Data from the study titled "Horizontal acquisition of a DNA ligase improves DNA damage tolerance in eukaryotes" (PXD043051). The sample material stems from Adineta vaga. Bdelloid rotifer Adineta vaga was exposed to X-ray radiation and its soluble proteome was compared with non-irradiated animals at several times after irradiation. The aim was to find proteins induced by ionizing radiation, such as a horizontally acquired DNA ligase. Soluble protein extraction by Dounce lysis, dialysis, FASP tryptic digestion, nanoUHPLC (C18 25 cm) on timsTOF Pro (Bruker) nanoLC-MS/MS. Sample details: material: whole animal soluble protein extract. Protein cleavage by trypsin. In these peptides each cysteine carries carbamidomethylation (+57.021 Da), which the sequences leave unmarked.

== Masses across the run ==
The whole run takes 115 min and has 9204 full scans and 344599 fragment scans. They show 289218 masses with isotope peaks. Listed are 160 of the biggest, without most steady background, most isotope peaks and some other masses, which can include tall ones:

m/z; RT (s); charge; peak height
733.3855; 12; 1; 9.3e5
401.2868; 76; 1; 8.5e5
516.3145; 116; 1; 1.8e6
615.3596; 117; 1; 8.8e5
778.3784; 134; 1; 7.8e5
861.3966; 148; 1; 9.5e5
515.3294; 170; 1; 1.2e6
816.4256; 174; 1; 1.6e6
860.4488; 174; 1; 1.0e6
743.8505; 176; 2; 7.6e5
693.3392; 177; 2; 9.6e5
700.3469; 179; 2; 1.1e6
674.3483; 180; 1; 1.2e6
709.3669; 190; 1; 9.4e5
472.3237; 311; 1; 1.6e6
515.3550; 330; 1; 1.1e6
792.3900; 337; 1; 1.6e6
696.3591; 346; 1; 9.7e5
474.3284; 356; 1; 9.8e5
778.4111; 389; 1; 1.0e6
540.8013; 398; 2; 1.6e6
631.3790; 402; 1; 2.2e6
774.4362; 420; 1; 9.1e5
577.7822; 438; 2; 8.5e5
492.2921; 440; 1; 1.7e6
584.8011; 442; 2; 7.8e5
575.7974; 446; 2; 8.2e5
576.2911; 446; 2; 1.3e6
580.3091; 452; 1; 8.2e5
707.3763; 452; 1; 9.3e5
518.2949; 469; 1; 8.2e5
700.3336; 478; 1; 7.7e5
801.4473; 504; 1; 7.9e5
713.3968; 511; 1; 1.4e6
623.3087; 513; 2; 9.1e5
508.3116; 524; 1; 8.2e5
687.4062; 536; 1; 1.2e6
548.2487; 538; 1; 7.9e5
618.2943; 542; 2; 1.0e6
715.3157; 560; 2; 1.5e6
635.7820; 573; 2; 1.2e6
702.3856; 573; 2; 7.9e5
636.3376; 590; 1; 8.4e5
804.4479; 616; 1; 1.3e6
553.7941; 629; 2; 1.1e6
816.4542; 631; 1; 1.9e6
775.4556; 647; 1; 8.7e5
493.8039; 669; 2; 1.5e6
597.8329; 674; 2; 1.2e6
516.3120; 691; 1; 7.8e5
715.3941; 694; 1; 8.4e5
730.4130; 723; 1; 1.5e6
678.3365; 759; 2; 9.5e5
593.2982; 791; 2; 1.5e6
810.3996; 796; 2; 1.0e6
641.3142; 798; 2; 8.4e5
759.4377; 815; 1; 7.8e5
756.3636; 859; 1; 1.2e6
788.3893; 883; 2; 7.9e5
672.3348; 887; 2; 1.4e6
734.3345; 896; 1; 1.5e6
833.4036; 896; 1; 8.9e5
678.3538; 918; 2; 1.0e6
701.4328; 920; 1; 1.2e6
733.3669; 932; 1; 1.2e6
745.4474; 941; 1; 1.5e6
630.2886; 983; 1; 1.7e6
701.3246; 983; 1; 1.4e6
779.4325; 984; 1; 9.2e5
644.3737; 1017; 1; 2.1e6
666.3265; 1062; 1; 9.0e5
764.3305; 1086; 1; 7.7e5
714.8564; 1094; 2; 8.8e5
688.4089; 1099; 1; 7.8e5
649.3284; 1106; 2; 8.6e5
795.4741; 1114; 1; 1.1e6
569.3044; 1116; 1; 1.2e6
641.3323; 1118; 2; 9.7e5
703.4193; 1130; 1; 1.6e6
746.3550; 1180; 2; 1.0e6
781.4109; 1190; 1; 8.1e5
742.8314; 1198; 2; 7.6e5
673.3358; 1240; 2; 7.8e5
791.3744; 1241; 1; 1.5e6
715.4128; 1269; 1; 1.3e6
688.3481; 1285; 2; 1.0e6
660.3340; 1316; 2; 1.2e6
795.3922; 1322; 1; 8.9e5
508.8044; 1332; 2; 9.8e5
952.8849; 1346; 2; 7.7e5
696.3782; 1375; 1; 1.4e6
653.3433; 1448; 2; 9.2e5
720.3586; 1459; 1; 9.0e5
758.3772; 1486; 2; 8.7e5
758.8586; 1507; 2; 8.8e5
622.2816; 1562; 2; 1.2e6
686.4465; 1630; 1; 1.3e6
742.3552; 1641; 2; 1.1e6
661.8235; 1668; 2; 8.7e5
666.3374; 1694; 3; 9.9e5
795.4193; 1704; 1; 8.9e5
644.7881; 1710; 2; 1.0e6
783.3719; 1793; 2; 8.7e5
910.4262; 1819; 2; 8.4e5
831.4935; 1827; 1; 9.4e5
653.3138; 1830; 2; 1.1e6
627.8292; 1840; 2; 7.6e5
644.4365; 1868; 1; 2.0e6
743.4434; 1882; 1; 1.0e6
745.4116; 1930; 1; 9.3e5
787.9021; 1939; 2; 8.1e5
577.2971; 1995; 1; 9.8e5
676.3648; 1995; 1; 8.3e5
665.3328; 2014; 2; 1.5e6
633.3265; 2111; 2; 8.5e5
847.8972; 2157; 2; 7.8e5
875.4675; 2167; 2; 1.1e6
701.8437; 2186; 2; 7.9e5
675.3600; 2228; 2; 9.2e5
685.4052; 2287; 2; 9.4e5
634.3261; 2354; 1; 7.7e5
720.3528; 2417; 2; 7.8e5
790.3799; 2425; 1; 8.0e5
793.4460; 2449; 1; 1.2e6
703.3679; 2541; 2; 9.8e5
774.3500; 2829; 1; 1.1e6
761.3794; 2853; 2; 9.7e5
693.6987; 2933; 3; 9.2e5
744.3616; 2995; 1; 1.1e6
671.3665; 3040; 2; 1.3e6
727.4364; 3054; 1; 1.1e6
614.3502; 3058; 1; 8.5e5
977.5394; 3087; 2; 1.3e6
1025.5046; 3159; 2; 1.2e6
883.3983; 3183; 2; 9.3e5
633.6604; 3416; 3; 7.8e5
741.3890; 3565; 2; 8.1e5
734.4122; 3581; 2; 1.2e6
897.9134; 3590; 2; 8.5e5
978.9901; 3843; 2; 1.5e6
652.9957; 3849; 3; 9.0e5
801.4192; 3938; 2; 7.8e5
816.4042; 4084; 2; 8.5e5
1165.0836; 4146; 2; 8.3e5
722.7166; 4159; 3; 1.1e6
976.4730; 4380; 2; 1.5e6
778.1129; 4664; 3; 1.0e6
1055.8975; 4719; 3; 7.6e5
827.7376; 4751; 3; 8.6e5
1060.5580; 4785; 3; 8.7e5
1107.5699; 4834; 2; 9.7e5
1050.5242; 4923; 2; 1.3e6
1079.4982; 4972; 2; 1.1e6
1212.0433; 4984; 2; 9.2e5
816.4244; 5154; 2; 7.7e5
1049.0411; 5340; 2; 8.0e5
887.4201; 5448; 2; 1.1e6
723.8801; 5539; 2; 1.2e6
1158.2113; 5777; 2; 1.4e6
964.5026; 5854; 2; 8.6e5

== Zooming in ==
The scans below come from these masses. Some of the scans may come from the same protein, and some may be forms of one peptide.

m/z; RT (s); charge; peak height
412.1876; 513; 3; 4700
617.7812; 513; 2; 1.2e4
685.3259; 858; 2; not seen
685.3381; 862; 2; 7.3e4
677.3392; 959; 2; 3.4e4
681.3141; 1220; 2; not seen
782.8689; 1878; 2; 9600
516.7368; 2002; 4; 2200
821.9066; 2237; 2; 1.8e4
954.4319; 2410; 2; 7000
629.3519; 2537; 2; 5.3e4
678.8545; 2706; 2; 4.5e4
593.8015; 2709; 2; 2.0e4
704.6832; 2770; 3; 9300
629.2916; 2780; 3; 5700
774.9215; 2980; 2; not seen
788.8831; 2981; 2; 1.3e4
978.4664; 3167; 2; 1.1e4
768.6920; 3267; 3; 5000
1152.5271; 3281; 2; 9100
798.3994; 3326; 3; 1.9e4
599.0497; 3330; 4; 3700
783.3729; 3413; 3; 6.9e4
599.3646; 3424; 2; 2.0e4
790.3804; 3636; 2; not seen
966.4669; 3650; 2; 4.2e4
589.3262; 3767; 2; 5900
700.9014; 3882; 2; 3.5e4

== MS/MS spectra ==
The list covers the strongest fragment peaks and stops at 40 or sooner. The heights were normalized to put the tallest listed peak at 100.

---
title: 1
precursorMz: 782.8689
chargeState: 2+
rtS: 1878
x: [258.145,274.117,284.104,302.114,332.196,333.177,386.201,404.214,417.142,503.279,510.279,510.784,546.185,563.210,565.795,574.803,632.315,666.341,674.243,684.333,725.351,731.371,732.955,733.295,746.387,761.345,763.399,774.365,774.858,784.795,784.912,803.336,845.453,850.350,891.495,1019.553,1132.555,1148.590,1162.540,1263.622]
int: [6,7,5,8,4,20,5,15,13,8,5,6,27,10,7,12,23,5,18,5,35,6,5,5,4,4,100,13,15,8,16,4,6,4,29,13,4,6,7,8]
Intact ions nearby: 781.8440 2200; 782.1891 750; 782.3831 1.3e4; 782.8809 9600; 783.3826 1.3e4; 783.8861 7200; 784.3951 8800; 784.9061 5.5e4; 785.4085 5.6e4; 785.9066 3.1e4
Ranked matches:
1) DWDEQKPYVAGEK, firm
What each peak is: 763.399 (y7) | 725.351 (y12 2+) | 891.495 (y8) | 546.185 (b4) | 632.315 (y11 2+) | 333.177 (y3) | 674.243 (b5) | 404.214 (y4) | 417.142 (b3) | 774.365 (parent-NH3 2+) | 1019.553 (y9) | 574.803 (y10 2+) | 503.279 (y5) | 1263.622 (y11) | 302.114 (b2) | 274.117 (a2) | 565.795 (y10-H2O 2+) | 258.145 (y2-H2O) | 510.784 (y9 2+ iso1) | 1148.590 (y10) | 386.201 (y4-H2O) | 666.341 (y6) | 284.104 (b2-H2O) | 510.279 (y9 2+)

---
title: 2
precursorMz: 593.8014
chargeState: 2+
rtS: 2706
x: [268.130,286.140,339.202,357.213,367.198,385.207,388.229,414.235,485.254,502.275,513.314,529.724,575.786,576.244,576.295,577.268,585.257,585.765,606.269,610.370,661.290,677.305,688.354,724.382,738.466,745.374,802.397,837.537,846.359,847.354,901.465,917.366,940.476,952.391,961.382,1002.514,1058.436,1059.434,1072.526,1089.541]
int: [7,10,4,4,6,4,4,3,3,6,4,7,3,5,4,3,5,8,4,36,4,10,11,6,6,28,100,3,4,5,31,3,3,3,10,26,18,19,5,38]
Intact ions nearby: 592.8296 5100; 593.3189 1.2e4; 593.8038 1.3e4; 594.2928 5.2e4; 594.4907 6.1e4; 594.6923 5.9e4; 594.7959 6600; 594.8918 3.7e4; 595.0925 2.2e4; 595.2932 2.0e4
Ranked matches:
1) PSTVGGWNAAAR, firm
What each peak is: 802.397 (y8) | 1089.541 (y11) | 901.465 (y9) | 745.374 (y7) | 1002.514 (y10) | 688.354 (y6) | 286.140 (b3) | 268.130 (b3-H2O) | 502.275 (y5) | 367.198 (b4-H2O) | 1072.526 (y11-NH3) | 388.229 (y4) | 385.207 (b4) | 357.213 (a4)

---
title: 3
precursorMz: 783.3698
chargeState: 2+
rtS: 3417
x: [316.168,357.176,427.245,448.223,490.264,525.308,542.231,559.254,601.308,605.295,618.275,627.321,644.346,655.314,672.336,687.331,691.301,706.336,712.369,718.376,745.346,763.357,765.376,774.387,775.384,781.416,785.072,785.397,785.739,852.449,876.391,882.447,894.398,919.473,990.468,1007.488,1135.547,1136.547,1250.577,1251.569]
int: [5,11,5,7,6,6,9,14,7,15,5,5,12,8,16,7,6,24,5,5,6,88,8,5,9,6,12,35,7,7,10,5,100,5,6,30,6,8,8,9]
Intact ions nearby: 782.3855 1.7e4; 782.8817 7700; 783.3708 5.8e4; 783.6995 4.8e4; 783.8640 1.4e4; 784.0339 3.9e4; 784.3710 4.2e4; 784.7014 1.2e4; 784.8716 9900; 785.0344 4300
Ranked matches:
1) AMLDQLMGSDNGVSK, good
What each peak is: 894.398 (y9) | 763.357 (y8) | 1007.488 (y10) | 706.336 (y7) | 672.336 (b6) | 559.254 (b5) | 644.346 (a6) | 357.176 (internal LDQ) | 876.391 (y9-H2O) | 542.231 (b5-NH3) | 655.314 (b6-NH3) | 1250.577 (y12) | 745.346 (y8-H2O) | 990.468 (y10-NH3) | 1135.547 (y11) | 316.168 (b3)

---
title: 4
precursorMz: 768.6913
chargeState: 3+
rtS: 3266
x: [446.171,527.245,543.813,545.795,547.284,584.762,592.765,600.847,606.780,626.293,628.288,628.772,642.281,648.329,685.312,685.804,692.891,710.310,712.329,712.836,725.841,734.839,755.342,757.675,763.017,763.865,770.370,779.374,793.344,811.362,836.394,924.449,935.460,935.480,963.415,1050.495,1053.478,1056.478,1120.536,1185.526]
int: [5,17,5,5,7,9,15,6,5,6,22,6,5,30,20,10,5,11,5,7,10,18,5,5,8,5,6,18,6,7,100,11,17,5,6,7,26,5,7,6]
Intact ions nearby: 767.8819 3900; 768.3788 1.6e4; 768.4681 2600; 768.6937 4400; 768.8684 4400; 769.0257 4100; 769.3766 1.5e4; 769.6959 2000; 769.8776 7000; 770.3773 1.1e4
Ranked matches: not identified

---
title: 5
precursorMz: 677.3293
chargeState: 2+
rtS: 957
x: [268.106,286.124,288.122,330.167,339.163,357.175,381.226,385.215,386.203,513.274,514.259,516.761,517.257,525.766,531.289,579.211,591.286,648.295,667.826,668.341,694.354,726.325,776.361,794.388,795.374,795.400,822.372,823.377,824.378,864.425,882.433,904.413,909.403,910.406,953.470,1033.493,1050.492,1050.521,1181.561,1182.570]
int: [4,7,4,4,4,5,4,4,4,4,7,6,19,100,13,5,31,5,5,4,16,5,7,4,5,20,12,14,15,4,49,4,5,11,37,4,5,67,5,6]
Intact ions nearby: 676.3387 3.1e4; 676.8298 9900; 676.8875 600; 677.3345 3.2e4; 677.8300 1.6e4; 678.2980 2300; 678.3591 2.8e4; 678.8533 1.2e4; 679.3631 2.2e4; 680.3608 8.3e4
Ranked matches:
1) ATMPASTYQQQK, firm
What each peak is: 525.766 (y9 2+) | 1050.521 (y9) | 882.433 (y7) | 953.470 (y8) | 591.286 (y10 2+) | 795.400 (y6) | 517.257 (y9-NH3 2+) | 694.354 (y5) | 531.289 (y4) | 286.124 (b3-H2O) | 514.259 (y4-NH3) | 1182.570 (y10 iso1) | 516.761 (y9-H2O 2+) | 648.295 (internal PASTYQ) | 1181.561 (y10) | 357.175 (internal PAST) | 1033.493 (y9-NH3) | 386.203 (y3-NH3) | 864.425 (y7-H2O)

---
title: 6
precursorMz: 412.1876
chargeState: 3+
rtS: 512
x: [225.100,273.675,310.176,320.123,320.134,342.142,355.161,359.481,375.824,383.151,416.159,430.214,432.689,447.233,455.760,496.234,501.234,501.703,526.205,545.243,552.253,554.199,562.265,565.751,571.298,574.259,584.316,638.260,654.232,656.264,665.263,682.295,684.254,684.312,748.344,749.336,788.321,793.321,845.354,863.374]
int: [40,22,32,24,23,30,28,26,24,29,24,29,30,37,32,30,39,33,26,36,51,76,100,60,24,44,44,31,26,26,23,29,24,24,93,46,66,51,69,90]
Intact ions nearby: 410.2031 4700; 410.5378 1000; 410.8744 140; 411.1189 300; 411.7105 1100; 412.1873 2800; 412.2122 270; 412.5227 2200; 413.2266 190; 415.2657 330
Ranked matches:
1) NEKDWDHYK, firm
What each peak is: 562.265 (y4) | 748.344 (y5) | 863.374 (y6) | 554.199 (internal DWDH) | 845.354 (y6-H2O) | 788.321 (b6) | 552.253 (y8-NH3 2+) | 447.233 (y3) | 545.243 (y4-NH3) | 310.176 (y2) | 496.234 (y7 2+) | 430.214 (y3-NH3) | 355.161 (b3-NH3) | 656.264 (b5-NH3) | 416.159 (internal DHY)

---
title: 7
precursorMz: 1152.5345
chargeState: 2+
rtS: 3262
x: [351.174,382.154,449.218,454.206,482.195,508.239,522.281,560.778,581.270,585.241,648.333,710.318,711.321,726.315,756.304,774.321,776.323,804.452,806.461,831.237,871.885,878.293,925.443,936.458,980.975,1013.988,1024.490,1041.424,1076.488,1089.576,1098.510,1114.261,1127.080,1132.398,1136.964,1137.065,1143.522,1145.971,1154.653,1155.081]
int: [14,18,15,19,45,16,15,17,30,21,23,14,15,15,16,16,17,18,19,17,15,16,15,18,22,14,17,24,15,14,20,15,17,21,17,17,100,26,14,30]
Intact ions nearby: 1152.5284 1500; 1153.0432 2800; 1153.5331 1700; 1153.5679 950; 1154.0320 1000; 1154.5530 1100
Ranked matches: no reliable match

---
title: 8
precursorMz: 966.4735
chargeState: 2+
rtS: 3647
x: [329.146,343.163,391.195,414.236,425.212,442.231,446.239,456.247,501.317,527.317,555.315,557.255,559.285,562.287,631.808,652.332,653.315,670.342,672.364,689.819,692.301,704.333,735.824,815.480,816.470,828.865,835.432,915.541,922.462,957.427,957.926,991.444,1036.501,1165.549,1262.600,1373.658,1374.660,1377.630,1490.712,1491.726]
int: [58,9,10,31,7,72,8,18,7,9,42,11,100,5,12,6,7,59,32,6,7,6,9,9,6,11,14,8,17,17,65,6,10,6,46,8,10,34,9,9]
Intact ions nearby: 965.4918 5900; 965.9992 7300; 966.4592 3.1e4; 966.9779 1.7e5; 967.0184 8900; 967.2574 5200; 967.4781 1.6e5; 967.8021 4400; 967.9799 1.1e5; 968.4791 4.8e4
Ranked matches:
1) VNDIIDPENSYLPASER, firm
What each peak is: 559.285 (y5) | 442.231 (b4) | 670.342 (b6) | 329.146 (b3) | 1262.600 (y11) | 555.315 (b5) | 1377.630 (y12) | 672.364 (y6) | 414.236 (a4) | 456.247 (internal NDII) | 922.462 (y8) | 835.432 (y7) | 631.808 (y11 2+) | 1036.501 (y9) | 1374.660 (b12 iso1) | 391.195 (y3) | 1491.726 (y13 iso1) | 1490.712 (y13) | 343.163 (internal NDI) | 527.317 (a5) | 1373.658 (b12) | 653.315 (b6-NH3) | 1165.549 (y10) | 652.332 (b6-H2O)

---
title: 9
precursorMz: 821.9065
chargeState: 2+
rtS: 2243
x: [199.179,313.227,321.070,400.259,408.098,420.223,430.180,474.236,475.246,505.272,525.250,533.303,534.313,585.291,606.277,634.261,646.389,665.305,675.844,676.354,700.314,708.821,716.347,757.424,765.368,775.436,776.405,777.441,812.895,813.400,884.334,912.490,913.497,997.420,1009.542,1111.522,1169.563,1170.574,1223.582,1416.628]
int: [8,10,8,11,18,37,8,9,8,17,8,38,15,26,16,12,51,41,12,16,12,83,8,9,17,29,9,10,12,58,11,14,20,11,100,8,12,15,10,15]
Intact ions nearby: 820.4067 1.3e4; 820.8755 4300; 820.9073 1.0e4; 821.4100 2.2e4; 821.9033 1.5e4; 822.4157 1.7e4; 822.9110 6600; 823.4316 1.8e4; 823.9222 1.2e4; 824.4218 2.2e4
Ranked matches:
1) LLSCCPHEILSGTR, firm
What each peak is: 1009.542 (y9) | 708.821 (y12 2+) | 813.400 (parent-NH3 2+) | 646.389 (y6) | 665.305 (y11 2+) | 533.303 (y5) | 420.223 (y4) | 775.436 (y7) | 585.291 (y10 2+) | 408.098 (internal SCC) | 505.272 (y9 2+) | 765.368 (y13 2+) | 606.277 (a5) | 1170.574 (y10 iso1) | 1416.628 (y12) | 912.490 (y8) | 1169.563 (y10) | 812.895 (parent-H2O 2+) | 634.261 (b5) | 700.314 (y12-NH3 2+) | 997.420 (b8) | 1223.582 (b10) | 474.236 (b4) | 757.424 (y7-H2O) | 199.179 (a2) | 321.070 (internal CC)

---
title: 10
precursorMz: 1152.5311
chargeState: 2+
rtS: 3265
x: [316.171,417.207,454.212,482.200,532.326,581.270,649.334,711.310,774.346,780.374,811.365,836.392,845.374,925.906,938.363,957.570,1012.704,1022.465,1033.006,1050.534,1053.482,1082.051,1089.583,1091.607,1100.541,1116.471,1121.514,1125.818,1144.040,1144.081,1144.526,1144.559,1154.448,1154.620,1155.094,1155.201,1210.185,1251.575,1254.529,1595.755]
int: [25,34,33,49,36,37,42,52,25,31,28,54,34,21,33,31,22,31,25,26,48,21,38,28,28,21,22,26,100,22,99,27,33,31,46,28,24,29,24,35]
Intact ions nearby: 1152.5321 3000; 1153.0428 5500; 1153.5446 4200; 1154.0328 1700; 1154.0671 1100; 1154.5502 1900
Ranked matches: no peptide assigned

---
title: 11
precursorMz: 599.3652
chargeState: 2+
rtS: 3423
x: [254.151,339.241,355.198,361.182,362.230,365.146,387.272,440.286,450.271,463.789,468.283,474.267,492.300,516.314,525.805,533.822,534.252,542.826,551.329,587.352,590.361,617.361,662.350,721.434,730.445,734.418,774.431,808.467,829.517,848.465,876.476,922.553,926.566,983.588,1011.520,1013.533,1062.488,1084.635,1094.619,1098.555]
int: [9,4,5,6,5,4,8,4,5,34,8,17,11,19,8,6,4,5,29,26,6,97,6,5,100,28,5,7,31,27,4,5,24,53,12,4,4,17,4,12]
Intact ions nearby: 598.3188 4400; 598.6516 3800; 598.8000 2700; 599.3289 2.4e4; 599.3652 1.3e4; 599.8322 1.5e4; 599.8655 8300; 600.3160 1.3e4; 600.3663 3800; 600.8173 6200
Ranked matches:
1) LTGPVITEIVR, firm
What each peak is: 730.445 (y6) | 617.361 (y5) | 983.588 (y9) | 463.789 (y8 2+) | 829.517 (y7) | 926.566 (y8) | 516.314 (y4) | 1084.635 (y10) | 492.300 (y9 2+) | 254.151 (b3-H2O) | 468.283 (b5) | 387.272 (y3) | 590.361 (parent-H2O 2+) | 533.822 (y10-H2O 2+) | 542.826 (y10 2+) | 355.198 (internal TGPV) | 450.271 (b5-H2O) | 440.286 (a5)

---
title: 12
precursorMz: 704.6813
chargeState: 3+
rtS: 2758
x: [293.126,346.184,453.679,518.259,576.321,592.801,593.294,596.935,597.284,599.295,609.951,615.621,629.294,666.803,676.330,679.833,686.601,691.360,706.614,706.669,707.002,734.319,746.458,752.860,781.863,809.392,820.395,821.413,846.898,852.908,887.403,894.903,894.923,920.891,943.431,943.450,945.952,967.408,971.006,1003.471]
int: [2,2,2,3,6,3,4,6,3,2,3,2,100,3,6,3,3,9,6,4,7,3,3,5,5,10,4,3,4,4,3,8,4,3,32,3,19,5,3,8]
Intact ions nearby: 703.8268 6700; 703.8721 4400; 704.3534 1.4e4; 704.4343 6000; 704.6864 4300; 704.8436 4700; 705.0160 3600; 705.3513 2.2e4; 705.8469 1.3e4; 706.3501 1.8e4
Ranked matches:
1) IIPPEPDNTTDVEDCIKR, good
What each peak is: 629.294 (y16 3+) | 943.431 (y16 2+) | 691.360 (y5) | 894.903 (y15 2+) | 596.935 (y15 3+) | 576.321 (y4) | 781.863 (y13 2+) | 820.395 (y6) | 666.803 (y11-H2O 2+) | 346.184 (y5 2+)

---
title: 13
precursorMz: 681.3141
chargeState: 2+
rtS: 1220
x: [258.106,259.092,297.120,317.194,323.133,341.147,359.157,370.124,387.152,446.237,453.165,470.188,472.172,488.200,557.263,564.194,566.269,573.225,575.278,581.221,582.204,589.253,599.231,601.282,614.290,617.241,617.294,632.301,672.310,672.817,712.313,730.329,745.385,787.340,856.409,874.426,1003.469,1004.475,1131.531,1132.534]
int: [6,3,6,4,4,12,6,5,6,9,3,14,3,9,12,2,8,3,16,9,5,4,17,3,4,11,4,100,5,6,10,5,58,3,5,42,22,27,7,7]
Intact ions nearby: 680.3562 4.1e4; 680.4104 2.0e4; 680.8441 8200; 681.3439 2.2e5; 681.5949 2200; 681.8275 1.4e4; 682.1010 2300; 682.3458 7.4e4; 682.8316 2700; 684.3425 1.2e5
Ranked matches:
1) ETQEELGEEAAR, firm
What each peak is: 632.301 (y6) | 745.385 (y7) | 874.426 (y8) | 1004.475 (y9 iso1) | 1003.469 (y9) | 599.231 (b5-H2O) | 575.278 (y5) | 470.188 (b4-H2O) | 341.147 (b3-H2O) | 557.263 (y5-H2O) | 617.241 (b5) | 712.313 (b6-H2O) | 488.200 (b4) | 446.237 (y4) | 566.269 (y10 2+) | 1132.534 (y10 iso1) | 1131.531 (y10) | 359.157 (b3) | 672.817 (parent-H2O 2+ iso1) | 387.152 (internal QEE) | 672.310 (parent-H2O 2+) | 730.329 (b6) | 856.409 (y8-H2O) | 317.194 (y3) | 614.290 (y6-H2O) | 787.340 (b7) | 259.092 (internal EE)

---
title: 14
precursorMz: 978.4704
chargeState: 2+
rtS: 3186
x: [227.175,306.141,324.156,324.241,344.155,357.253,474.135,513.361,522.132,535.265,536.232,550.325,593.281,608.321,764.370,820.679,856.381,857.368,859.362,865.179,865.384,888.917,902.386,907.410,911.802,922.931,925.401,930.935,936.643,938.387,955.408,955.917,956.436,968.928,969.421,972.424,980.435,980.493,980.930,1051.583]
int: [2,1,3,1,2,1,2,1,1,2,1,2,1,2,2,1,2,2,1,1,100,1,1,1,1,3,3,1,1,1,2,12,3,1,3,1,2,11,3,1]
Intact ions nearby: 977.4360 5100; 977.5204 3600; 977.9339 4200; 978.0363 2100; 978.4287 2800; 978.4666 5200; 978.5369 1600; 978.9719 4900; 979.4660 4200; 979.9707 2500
Ranked matches: no peptide assigned

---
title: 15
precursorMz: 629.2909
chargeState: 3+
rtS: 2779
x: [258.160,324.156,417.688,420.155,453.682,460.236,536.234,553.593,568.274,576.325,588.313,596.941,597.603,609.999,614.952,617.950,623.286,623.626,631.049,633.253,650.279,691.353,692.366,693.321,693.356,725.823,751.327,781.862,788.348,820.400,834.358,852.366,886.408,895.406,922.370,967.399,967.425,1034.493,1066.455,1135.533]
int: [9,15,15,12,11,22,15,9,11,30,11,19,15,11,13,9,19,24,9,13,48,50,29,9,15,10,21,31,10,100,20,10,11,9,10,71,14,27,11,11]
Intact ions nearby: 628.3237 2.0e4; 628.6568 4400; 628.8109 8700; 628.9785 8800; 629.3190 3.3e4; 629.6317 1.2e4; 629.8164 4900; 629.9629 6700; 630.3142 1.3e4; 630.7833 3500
Compared with scan 12, this peptide measures about 226.17 Da lighter. Recurring here: scan 12's y4, y5, y6, y13 2+ and y15 3+.
Ranked matches:
1) PPEPDNTTDVEDCIKR, firm
What each peak is: 820.400 (y6) | 967.399 (b9) | 691.353 (y5) | 650.279 (b6) | 781.862 (y13 2+) | 576.325 (y4) | 1034.493 (y8) | 623.626 (parent-NH3 3+) | 460.236 (y7 2+) | 751.327 (b7) | 834.358 (b8-H2O) | 623.286 (parent-H2O 3+) | 596.941 (y15 3+) | 324.156 (b3) | 536.234 (b5) | 633.253 (b6-NH3) | 1066.455 (b10) | 568.274 (y9 2+) | 886.408 (y15-NH3 2+) | 1135.533 (y9) | 852.366 (b8)

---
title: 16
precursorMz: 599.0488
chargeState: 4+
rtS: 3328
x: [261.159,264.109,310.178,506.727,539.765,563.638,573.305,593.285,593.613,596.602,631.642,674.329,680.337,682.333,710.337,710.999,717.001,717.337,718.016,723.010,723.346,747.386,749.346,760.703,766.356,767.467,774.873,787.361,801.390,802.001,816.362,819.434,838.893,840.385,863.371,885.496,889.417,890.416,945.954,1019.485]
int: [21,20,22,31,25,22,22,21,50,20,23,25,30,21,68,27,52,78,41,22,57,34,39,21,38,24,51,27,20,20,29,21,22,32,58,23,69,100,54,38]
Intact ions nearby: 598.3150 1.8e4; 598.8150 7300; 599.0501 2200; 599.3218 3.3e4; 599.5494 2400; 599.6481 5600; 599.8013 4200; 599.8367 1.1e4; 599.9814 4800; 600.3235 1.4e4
Ranked matches:
1) LLEFLTEQGKNEKDWDHYK, firm
What each peak is: 889.417 (y14 2+) | 710.337 (y11 2+) | 863.371 (y6) | 945.954 (y15 2+) | 1019.485 (y16 2+) | 838.893 (y13 2+) | 310.178 (y2) | 723.010 (y17 3+) | 760.703 (y18 3+) | 593.285 (y14 3+)

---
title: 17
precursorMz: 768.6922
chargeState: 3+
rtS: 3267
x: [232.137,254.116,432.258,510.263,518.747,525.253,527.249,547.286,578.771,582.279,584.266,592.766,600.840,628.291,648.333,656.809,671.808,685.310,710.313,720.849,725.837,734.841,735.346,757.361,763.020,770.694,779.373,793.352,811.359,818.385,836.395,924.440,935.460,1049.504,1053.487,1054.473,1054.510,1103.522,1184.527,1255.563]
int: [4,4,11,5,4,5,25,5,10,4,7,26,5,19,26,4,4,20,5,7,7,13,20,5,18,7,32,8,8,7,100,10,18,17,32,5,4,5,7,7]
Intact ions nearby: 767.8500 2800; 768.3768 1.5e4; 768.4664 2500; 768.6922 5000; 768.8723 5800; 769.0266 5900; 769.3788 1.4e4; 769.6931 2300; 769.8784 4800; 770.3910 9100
Ranked matches: unknown

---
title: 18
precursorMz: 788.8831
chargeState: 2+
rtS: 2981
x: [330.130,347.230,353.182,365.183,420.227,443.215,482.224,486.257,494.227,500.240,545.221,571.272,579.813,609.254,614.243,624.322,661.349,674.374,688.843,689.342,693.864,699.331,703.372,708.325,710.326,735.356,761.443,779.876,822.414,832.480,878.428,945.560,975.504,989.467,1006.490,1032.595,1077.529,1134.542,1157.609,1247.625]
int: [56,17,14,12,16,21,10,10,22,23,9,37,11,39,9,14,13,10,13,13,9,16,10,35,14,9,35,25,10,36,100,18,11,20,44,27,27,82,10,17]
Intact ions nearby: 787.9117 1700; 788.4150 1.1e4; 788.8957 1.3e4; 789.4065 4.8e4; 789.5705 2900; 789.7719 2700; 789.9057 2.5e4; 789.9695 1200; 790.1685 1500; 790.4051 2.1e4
Ranked matches:
1) AEELGAQGLVDESMK, firm
What each peak is: 878.428 (y8) | 1134.542 (y11) | 330.130 (b3) | 1006.490 (y9) | 609.254 (y5) | 571.272 (b6) | 708.325 (y6) | 1077.529 (y10) | 779.876 (parent-H2O 2+) | 500.240 (b5) | 494.227 (y4) | 443.215 (b4) | 989.467 (y9-NH3) | 1247.625 (y12) | 699.331 (b7) | 624.322 (y12 2+) | 689.342 (y13 2+ iso1) | 688.843 (y13 2+) | 365.183 (y3) | 482.224 (b5-H2O)

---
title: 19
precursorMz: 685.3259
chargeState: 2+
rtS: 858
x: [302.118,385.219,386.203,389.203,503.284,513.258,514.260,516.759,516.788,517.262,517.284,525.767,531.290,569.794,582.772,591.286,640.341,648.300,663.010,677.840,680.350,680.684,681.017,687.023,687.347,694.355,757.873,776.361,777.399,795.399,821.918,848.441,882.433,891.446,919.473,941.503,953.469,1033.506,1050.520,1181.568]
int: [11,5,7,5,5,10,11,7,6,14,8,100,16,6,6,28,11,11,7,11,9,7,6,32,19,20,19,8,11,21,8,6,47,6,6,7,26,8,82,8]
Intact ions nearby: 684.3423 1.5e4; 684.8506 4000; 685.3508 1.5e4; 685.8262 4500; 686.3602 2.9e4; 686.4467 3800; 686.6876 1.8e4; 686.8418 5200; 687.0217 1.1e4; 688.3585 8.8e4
Ranked matches:
1) STMPASTYQQQK, good
What each peak is: 525.767 (y9 2+) | 1050.520 (y9) | 882.433 (y7) | 591.286 (y10 2+) | 953.469 (y8) | 795.399 (y6) | 694.355 (y5) | 531.290 (y4) | 302.118 (b3-H2O) | 648.300 (internal PASTYQ) | 777.399 (y6-H2O) | 514.260 (y4-NH3) | 1181.568 (y10) | 1033.506 (y9-NH3) | 516.759 (y9-H2O 2+) | 386.203 (y3-NH3) | 582.772 (y10-NH3 2+) | 385.219 (y3-H2O) | 389.203 (y6-H2O 2+)

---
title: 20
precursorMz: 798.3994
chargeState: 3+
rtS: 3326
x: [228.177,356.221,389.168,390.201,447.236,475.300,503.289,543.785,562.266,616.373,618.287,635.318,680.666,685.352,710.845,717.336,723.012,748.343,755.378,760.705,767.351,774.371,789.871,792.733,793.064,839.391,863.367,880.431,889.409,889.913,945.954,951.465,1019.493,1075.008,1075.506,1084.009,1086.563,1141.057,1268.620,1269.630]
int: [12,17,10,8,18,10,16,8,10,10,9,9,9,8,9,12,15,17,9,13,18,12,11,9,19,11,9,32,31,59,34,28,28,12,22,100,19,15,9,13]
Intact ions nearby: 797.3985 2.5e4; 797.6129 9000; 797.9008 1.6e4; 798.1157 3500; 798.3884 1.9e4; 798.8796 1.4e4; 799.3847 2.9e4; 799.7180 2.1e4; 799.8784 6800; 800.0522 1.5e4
The same neutral mass as scan 16, at another charge and at about the same time. Shared peaks include that scan's y6, y14 2+, y15 2+, y16 2+, y17 3+ and y18 3+.
Ranked matches:
1) LLEFLTEQGKNEKDWDHYK, firm
What each peak is: 1084.009 (y17 2+) | 889.913 (y14 2+ iso1) | 945.954 (y15 2+) | 889.409 (y14 2+) | 1019.493 (y16 2+) | 1075.506 (y17-NH3 2+) | 793.064 (parent-NH3 3+ iso1) | 447.236 (y3) | 748.343 (y5) | 356.221 (b3) | 503.289 (b4) | 723.012 (y17 3+) | 760.705 (y18 3+) | 774.371 (y12 2+) | 1075.008 (y17-H2O 2+) | 562.266 (y4) | 616.373 (b5) | 792.733 (parent-NH3 3+) | 863.367 (y6) | 390.201 (internal LEF)

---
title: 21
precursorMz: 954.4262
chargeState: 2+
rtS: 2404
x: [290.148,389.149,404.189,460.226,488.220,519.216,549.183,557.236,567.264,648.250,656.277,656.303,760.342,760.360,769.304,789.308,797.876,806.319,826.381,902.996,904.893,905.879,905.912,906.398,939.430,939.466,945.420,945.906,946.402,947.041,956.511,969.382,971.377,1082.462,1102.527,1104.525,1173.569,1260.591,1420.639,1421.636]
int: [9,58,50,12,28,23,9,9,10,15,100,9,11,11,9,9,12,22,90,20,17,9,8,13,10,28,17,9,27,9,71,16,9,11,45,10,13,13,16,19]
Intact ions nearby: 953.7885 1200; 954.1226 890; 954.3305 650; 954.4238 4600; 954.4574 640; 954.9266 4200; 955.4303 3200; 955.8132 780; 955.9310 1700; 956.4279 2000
Ranked matches:
1) VCEVCSAYLGIHDNDR, firm
What each peak is: 656.277 (y5) | 826.381 (y7) | 389.149 (b3) | 404.189 (y3) | 1102.527 (y9) | 939.466 (y8) | 488.220 (b4) | 519.216 (y4) | 806.319 (b7) | 1421.636 (y12 iso1) | 945.420 (parent-H2O 2+) | 904.893 (y15 2+) | 1420.639 (y12) | 969.382 (b8) | 648.250 (b5) | 1260.591 (y11) | 1173.569 (y10) | 460.226 (a4) | 760.360 (y13 2+) | 1082.462 (b9) | 549.183 (internal CEVC) | 945.906 (parent-NH3 2+) | 290.148 (y2)

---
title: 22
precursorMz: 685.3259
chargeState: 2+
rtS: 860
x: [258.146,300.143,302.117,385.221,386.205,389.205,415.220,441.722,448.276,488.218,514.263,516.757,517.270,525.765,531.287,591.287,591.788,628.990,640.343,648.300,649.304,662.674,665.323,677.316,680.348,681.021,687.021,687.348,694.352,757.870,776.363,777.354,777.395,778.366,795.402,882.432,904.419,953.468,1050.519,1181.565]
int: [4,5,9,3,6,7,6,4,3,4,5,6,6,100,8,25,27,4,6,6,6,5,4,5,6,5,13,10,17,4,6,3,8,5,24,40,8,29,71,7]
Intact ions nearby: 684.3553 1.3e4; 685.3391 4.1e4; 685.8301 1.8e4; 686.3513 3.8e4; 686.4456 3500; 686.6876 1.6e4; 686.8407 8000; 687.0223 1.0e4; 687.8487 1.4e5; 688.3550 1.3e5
The same precursor as scan 19 and at about the same time. Shared peaks include that scan's y5, y6, y7, y8, y9, y9 2+, y10 and y10 2+.
Ranked matches:
1) STMPASTYQQQK, good
What each peak is: 525.765 (y9 2+) | 1050.519 (y9) | 882.432 (y7) | 953.468 (y8) | 591.788 (y10 2+ iso1) | 591.287 (y10 2+) | 795.402 (y6) | 694.352 (y5) | 302.117 (b3-H2O) | 531.287 (y4) | 777.395 (y6-H2O) | 1181.565 (y10) | 516.757 (y9-H2O 2+) | 386.205 (y3-NH3) | 648.300 (internal PASTYQ) | 514.263 (y4-NH3) | 778.366 (y6-NH3) | 488.218 (b5) | 258.146 (y2-NH3) | 441.722 (y7 2+) | 385.221 (y3-H2O)

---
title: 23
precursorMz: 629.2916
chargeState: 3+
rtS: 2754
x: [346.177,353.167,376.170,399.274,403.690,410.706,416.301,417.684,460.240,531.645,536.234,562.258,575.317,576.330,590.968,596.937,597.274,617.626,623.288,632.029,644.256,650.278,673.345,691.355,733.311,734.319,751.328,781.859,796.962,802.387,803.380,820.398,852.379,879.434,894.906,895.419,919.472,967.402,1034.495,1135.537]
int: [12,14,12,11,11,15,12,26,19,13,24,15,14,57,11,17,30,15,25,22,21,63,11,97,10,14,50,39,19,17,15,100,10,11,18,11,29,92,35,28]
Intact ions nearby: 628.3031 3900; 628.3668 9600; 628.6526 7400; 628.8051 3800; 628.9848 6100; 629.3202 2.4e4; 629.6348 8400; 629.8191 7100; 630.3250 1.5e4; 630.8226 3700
The same precursor as scan 15 and at about the same time. The peaks in common include that scan's y4, y5, y6, y7 2+, y8, y9, y13 2+ and y15 3+.
Ranked matches:
1) PPEPDNTTDVEDCIKR, firm
What each peak is: 820.398 (y6) | 691.355 (y5) | 967.402 (b9) | 650.278 (b6) | 576.330 (y4) | 751.328 (b7) | 781.859 (y13 2+) | 1034.495 (y8) | 597.274 (y15 3+ iso1) | 919.472 (y7) | 1135.537 (y9) | 623.288 (parent-H2O 3+) | 536.234 (b5) | 644.256 (internal PDNTTD) | 460.240 (y7 2+) | 894.906 (y15 2+) | 596.937 (y15 3+) | 802.387 (y6-H2O) | 803.380 (y6-NH3) | 410.706 (y6 2+) | 416.301 (y3) | 346.177 (y5 2+) | 673.345 (y5-H2O) | 399.274 (y3-NH3) | 852.379 (b8) | 733.311 (b7-H2O)

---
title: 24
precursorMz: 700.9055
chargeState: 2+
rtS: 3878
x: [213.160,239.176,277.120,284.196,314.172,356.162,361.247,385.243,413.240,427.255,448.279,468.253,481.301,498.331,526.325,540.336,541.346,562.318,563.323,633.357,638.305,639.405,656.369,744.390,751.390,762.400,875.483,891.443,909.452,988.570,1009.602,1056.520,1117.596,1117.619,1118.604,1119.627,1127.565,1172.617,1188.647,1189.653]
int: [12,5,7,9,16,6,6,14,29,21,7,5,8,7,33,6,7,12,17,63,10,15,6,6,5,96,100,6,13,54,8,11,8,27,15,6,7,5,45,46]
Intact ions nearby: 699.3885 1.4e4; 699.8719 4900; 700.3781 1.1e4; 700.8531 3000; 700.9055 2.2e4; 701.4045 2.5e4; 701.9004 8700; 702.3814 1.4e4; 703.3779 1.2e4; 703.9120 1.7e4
Ranked matches:
1) VLAELLEANSTLK, fair
2) VLAELIEANSTLK, speculative
The sequence fits with Ile and with Leu.
What each peak is for the first candidate: 875.483 (y8) | 762.400 (y7) | 633.357 (y6) | 988.570 (y9) | 1189.653 (y11 iso1) | 1188.647 (y11) | 526.325 (b5) | 413.240 (b4) | 1117.619 (y10) | 427.255 (internal LAEL) | 314.172 (internal LAE) | 639.405 (b6) | 385.243 (a4) | 562.318 (y5) | 213.160 (b2) | 284.196 (b3) | 448.279 (y4) | 498.331 (a5) | 361.247 (y3) | 744.390 (y7-H2O)

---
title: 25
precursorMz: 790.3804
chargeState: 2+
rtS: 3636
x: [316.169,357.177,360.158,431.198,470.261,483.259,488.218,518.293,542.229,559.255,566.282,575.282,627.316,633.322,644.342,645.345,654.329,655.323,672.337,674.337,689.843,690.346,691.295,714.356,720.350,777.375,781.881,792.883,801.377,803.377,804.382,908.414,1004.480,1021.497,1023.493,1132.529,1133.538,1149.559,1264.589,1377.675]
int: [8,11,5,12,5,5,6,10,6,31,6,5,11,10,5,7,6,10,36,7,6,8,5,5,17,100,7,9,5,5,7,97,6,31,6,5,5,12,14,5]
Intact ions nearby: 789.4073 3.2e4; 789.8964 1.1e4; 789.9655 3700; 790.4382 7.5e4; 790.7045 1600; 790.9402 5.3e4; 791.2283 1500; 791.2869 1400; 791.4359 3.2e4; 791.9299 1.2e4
Ranked matches:
1) AMLDQLMGSDNGVTK, firm
What each peak is: 777.375 (y8) | 908.414 (y9) | 672.337 (b6) | 1021.497 (y10) | 559.255 (b5) | 720.350 (y7) | 1264.589 (y12) | 431.198 (b4) | 1149.559 (y11) | 357.177 (internal LDQ) | 633.322 (y6) | 518.293 (y5) | 316.169 (b3) | 654.329 (b6-H2O) | 542.229 (b5-NH3) | 566.282 (y11-H2O 2+) | 1004.480 (y10-NH3) | 488.218 (internal MLDQ) | 644.342 (a6) | 575.282 (y11 2+) | 360.158 (internal MLD) | 1377.675 (y13) | 803.377 (b7) | 1133.538 (y11-NH3 iso1) | 470.261 (internal LDQL) | 1132.529 (y11-NH3)

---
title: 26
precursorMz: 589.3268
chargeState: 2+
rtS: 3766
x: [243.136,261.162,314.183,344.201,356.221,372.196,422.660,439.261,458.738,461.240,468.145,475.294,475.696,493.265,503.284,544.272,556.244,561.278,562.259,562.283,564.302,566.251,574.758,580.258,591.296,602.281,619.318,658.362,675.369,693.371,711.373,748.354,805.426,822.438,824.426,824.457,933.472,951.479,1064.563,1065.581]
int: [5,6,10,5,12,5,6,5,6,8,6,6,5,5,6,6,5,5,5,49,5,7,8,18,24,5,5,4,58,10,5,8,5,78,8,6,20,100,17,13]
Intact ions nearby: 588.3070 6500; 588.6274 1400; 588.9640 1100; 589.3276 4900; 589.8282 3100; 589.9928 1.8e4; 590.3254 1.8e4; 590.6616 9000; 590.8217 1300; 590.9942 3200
Ranked matches:
1) LLEFLTEQGK, firm
What each peak is: 951.479 (y8) | 822.438 (y7) | 675.369 (y6) | 562.283 (y5) | 933.472 (y8-H2O) | 1064.563 (y9) | 356.221 (b3) | 314.183 (y3-H2O) | 461.240 (y4) | 261.162 (internal FL) | 475.294 (a4) | 544.272 (y5-H2O) | 503.284 (b4) | 243.136 (internal LE)

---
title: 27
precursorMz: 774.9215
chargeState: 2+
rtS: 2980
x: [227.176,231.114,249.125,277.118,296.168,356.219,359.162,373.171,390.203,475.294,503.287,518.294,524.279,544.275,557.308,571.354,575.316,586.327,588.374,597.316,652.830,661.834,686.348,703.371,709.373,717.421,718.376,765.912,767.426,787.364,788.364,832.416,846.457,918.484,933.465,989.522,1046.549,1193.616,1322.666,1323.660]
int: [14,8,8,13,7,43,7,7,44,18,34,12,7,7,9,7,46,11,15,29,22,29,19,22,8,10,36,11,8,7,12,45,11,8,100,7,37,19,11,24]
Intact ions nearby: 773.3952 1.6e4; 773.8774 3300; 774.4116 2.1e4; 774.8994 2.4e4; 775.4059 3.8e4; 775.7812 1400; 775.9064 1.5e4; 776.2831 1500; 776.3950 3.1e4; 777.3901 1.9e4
Compared with scan 26, this peptide measures about 371.19 Da heavier. Recurring here: that scan's b3 and b4. Moved by the same mass: scan 26's y4 to 832.416 (y7 here), y5 to 933.465 (y8 here), y6 to 1046.549 (y9 here), y7 to 1193.616 (y10 here), y8 to 1322.666 (y11 here).
Ranked matches:
1) LLEFLTEQGKNEK, firm
What each peak is: 933.465 (y8) | 575.316 (y5) | 832.416 (y7) | 390.203 (y3) | 356.219 (b3) | 1046.549 (y9) | 718.376 (y12 2+) | 503.287 (b4) | 661.834 (y11 2+) | 597.316 (y10 2+) | 703.371 (y6) | 652.830 (y11-H2O 2+) | 1193.616 (y10) | 686.348 (y6-NH3) | 475.294 (a4) | 227.176 (b2) | 277.118 (internal EF) | 518.294 (y4) | 1322.666 (y11) | 846.457 (b7) | 765.912 (parent-H2O 2+) | 717.421 (b6) | 557.308 (y5-H2O) | 249.125 (internal EF-CO) | 709.373 (y12-H2O 2+) | 373.171 (y3-NH3)

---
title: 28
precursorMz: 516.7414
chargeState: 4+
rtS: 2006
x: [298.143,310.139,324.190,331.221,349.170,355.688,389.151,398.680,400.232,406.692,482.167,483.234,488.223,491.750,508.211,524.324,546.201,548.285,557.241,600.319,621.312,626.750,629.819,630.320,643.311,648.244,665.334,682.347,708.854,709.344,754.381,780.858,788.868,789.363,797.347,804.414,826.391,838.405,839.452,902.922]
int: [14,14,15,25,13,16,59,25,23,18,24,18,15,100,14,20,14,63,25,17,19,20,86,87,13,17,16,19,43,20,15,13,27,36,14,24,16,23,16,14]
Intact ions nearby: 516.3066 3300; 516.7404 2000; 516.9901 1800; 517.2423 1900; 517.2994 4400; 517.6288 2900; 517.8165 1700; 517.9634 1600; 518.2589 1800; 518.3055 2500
Compared with scan 21, the neutral mass is about 156.10 Da heavier. The peaks in common include that scan's b3, b4 and b5. Moved by the same mass, divided by the ion's charge: that scan's y13 2+ to 838.405 (y14 2+ here).
Ranked matches:
1) VCEVCSAYLGIHDNDRR, firm
What each peak is: 491.750 (y8 2+) | 630.320 (y10 2+ iso1) | 629.819 (y10 2+) | 548.285 (y9 2+) | 389.151 (b3) | 708.854 (y12 2+) | 789.363 (y13 2+ iso1) | 788.868 (y13 2+) | 331.221 (y2) | 482.167 (internal HDND) | 838.405 (y14 2+) | 621.312 (y10-NH3 2+) | 483.234 (y8-NH3 2+) | 406.692 (y6 2+) | 648.244 (b5) | 665.334 (y11 2+) | 488.223 (b4) | 902.922 (y15 2+)

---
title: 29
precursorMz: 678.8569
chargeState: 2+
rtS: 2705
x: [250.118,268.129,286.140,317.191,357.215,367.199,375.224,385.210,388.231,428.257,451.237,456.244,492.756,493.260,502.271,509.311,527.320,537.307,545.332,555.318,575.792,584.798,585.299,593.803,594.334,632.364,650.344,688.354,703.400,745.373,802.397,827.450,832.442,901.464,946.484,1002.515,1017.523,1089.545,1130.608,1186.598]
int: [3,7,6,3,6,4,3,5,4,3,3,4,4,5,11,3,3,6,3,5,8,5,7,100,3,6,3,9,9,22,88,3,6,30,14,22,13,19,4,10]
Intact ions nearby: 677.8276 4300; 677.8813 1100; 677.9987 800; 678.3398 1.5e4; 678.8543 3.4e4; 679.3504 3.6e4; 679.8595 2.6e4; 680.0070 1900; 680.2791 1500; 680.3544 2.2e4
Compared with scan 2, this peptide measures about 170.11 Da heavier. Shared peaks include that scan's y4, y5, y6, y7, y8, y9, y10 and y11. Shifted by that mass: that scan's b3 to 456.244 (b5 here), b4 to 555.318 (b6 here).
Ranked matches:
1) GLPSTVGGWNAAAR, firm
What each peak is: 593.803 (y12 2+) | 802.397 (y8) | 901.464 (y9) | 745.373 (y7) | 1002.515 (y10) | 1089.545 (y11) | 502.271 (y5) | 1186.598 (y12) | 688.354 (y6) | 268.129 (internal PST-H2O) | 537.307 (b6-H2O) | 286.140 (internal PST) | 385.210 (internal PSTV) | 555.318 (b6) | 584.798 (y12-H2O 2+) | 492.756 (y10-H2O 2+) | 388.231 (y4) | 456.244 (b5) | 527.320 (a6) | 650.344 (y13 2+) | 451.237 (y9 2+) | 317.191 (y3)

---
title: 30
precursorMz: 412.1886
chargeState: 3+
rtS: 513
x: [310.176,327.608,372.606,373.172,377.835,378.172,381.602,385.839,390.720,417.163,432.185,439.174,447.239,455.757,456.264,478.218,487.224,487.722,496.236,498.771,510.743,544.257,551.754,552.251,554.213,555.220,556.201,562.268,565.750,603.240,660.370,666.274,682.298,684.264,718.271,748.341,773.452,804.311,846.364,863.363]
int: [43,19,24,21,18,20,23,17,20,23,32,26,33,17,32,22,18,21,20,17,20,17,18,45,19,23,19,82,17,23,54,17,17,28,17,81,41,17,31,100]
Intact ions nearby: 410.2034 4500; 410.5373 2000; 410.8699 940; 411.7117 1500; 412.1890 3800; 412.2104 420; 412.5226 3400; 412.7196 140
Same precursor as scan 6 and at about the same time. Recurring here: that scan's y2, y3, y4, y5, y6 and y7 2+.
Ranked matches:
1) NEKDWDHYK, firm
What each peak is: 863.363 (y6) | 562.268 (y4) | 748.341 (y5) | 552.251 (y8-NH3 2+) | 310.176 (y2) | 447.239 (y3) | 432.185 (y6 2+) | 439.174 (internal WDH) | 373.172 (internal EKD) | 487.722 (y7-NH3 2+) | 496.236 (y7 2+) | 551.754 (y8-H2O 2+) | 487.224 (b4) | 544.257 (y4-H2O)

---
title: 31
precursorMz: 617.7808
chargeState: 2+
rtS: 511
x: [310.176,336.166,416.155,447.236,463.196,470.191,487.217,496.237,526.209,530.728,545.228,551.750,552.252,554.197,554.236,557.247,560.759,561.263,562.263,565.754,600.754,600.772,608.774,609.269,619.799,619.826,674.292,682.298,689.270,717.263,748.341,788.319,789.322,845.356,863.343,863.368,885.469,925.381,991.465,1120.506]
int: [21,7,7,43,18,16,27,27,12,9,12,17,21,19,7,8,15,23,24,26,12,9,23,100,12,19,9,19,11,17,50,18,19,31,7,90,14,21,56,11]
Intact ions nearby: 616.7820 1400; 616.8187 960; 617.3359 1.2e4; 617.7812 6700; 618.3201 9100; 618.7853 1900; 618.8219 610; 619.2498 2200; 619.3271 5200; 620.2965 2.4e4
Same neutral mass as scan 30, in a different charge state and at about the same time. The peaks in common include scan 30's b4, y2, y3, y4, y5, y6 and y7 2+.
Ranked matches:
1) NEKDWDHYK, firm
What each peak is: 609.269 (parent-NH3 2+) | 863.368 (y6) | 991.465 (y7) | 748.341 (y5) | 447.236 (y3) | 845.356 (y6-H2O) | 496.237 (y7 2+) | 487.217 (b4) | 562.263 (y4) | 608.774 (parent-H2O 2+) | 925.381 (b7) | 310.176 (y2) | 552.252 (y8-NH3 2+) | 554.197 (internal DWDH) | 788.319 (b6) | 463.196 (b7 2+) | 551.750 (y8-H2O 2+) | 470.191 (b4-NH3) | 560.759 (y8 2+) | 1120.506 (y8) | 416.155 (internal DHY)

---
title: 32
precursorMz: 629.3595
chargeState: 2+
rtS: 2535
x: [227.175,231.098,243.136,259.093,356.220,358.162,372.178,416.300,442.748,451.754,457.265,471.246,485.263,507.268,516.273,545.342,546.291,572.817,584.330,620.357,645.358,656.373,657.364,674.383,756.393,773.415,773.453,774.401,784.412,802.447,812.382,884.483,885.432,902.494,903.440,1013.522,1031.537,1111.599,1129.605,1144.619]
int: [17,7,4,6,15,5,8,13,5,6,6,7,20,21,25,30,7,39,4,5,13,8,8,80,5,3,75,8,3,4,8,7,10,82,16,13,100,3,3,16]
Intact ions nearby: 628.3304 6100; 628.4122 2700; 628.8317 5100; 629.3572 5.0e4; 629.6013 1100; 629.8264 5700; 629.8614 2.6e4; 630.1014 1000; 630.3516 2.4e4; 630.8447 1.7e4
Ranked matches:
1) LLEEVEELRK, firm
What each peak is: 1031.537 (y8) | 902.494 (y7) | 674.383 (y5) | 773.453 (y6) | 572.817 (y9 2+) | 545.342 (y4) | 516.273 (y8 2+) | 507.268 (y8-H2O 2+) | 485.263 (b4) | 227.175 (b2) | 1144.619 (y9) | 356.220 (b3) | 1013.522 (y8-H2O) | 416.300 (y3) | 657.364 (y5-NH3) | 372.178 (internal LEE) | 656.373 (y5-H2O) | 884.483 (y7-H2O) | 471.246 (internal LEEV) | 231.098 (internal EE-CO) | 451.754 (y7 2+) | 457.265 (a4) | 259.093 (internal EE) | 620.357 (parent-H2O 2+) | 442.748 (y7-H2O 2+) | 358.162 (internal EEV) | 584.330 (b5) | 243.136 (internal LE) | 1111.599 (b9)

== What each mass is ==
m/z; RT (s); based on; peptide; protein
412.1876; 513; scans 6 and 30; NEKDWDHYK; Tropomodulin (A0A814UV11)
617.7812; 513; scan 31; NEKDWDHYK; Tropomodulin (A0A814UV11)
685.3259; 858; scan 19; STMPASTYQQQK; -
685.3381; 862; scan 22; STMPASTYQQQK; -
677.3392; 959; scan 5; ATMPASTYQQQK; Uncharacterized protein (A0A815G6E1)
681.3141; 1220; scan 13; ETQEELGEEAAR; Uncharacterized protein (A0A815G6E1)
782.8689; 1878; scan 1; DWDEQKPYVAGEK; a variant or close relative of Tropomodulin (A0A814UV11)
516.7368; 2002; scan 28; VCEVCSAYLGIHDNDRR; Uncharacterized protein (A0A815G6E1)
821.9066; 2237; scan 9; LLSCCPHEILSGTR; a variant or close relative of Uncharacterized protein (A0A815G6E1)
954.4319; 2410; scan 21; VCEVCSAYLGIHDNDR; Uncharacterized protein (A0A815G6E1)
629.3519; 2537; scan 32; LLEEVEELRK; Uncharacterized protein (A0A815G6E1)
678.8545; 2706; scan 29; GLPSTVGGWNAAAR; Tropomodulin (A0A814UV11)
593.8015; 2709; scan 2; PSTVGGWNAAAR; Tropomodulin (A0A814UV11)
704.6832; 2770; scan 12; IIPPEPDNTTDVEDCIKR; Tropomodulin (A0A814UV11)
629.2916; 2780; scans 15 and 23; PPEPDNTTDVEDCIKR; Tropomodulin (A0A814UV11)
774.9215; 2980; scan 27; LLEFLTEQGKNEK; Tropomodulin (A0A814UV11)
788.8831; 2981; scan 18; AEELGAQGLVDESMK; Uncharacterized protein (A0A815G6E1)
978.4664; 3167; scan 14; not assigned; -
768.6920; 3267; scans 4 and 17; not assigned; -
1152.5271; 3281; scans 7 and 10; not assigned; -
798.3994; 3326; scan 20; LLEFLTEQGKNEKDWDHYK; Tropomodulin (A0A814UV11)
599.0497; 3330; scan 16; LLEFLTEQGKNEKDWDHYK; Tropomodulin (A0A814UV11)
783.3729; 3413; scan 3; AMLDQLMGSDNGVSK; a variant or close relative of Uncharacterized protein (A0A815G6E1)
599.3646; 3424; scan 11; LTGPVITEIVR; a variant or close relative of Tropomodulin (A0A814UV11)
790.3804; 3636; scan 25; AMLDQLMGSDNGVTK; Uncharacterized protein (A0A815G6E1)
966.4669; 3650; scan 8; VNDIIDPENSYLPASER; Tropomodulin (A0A814UV11)
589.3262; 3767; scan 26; LLEFLTEQGK; Tropomodulin (A0A814UV11)
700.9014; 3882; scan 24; VLAELLEANSTLK (I or L uncertain); a variant or close relative of Tropomodulin (A0A814UV11)

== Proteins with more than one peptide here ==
- Scans 1, 2, 6, 8, 11, 12, 15, 16, 20, 23, 24, 26, 27, 29, 30 and 31: 12 peptides of Tropomodulin (EDS130_LOCUS24188, A0A814UV11, Adineta ricciae) or of its close relatives.
- Scans 3, 5, 9, 13, 18, 21, 25, 28 and 32: 9 peptides of Uncharacterized protein (VCS650_LOCUS32878, A0A815G6E1, Adineta steineri) or of its close relatives.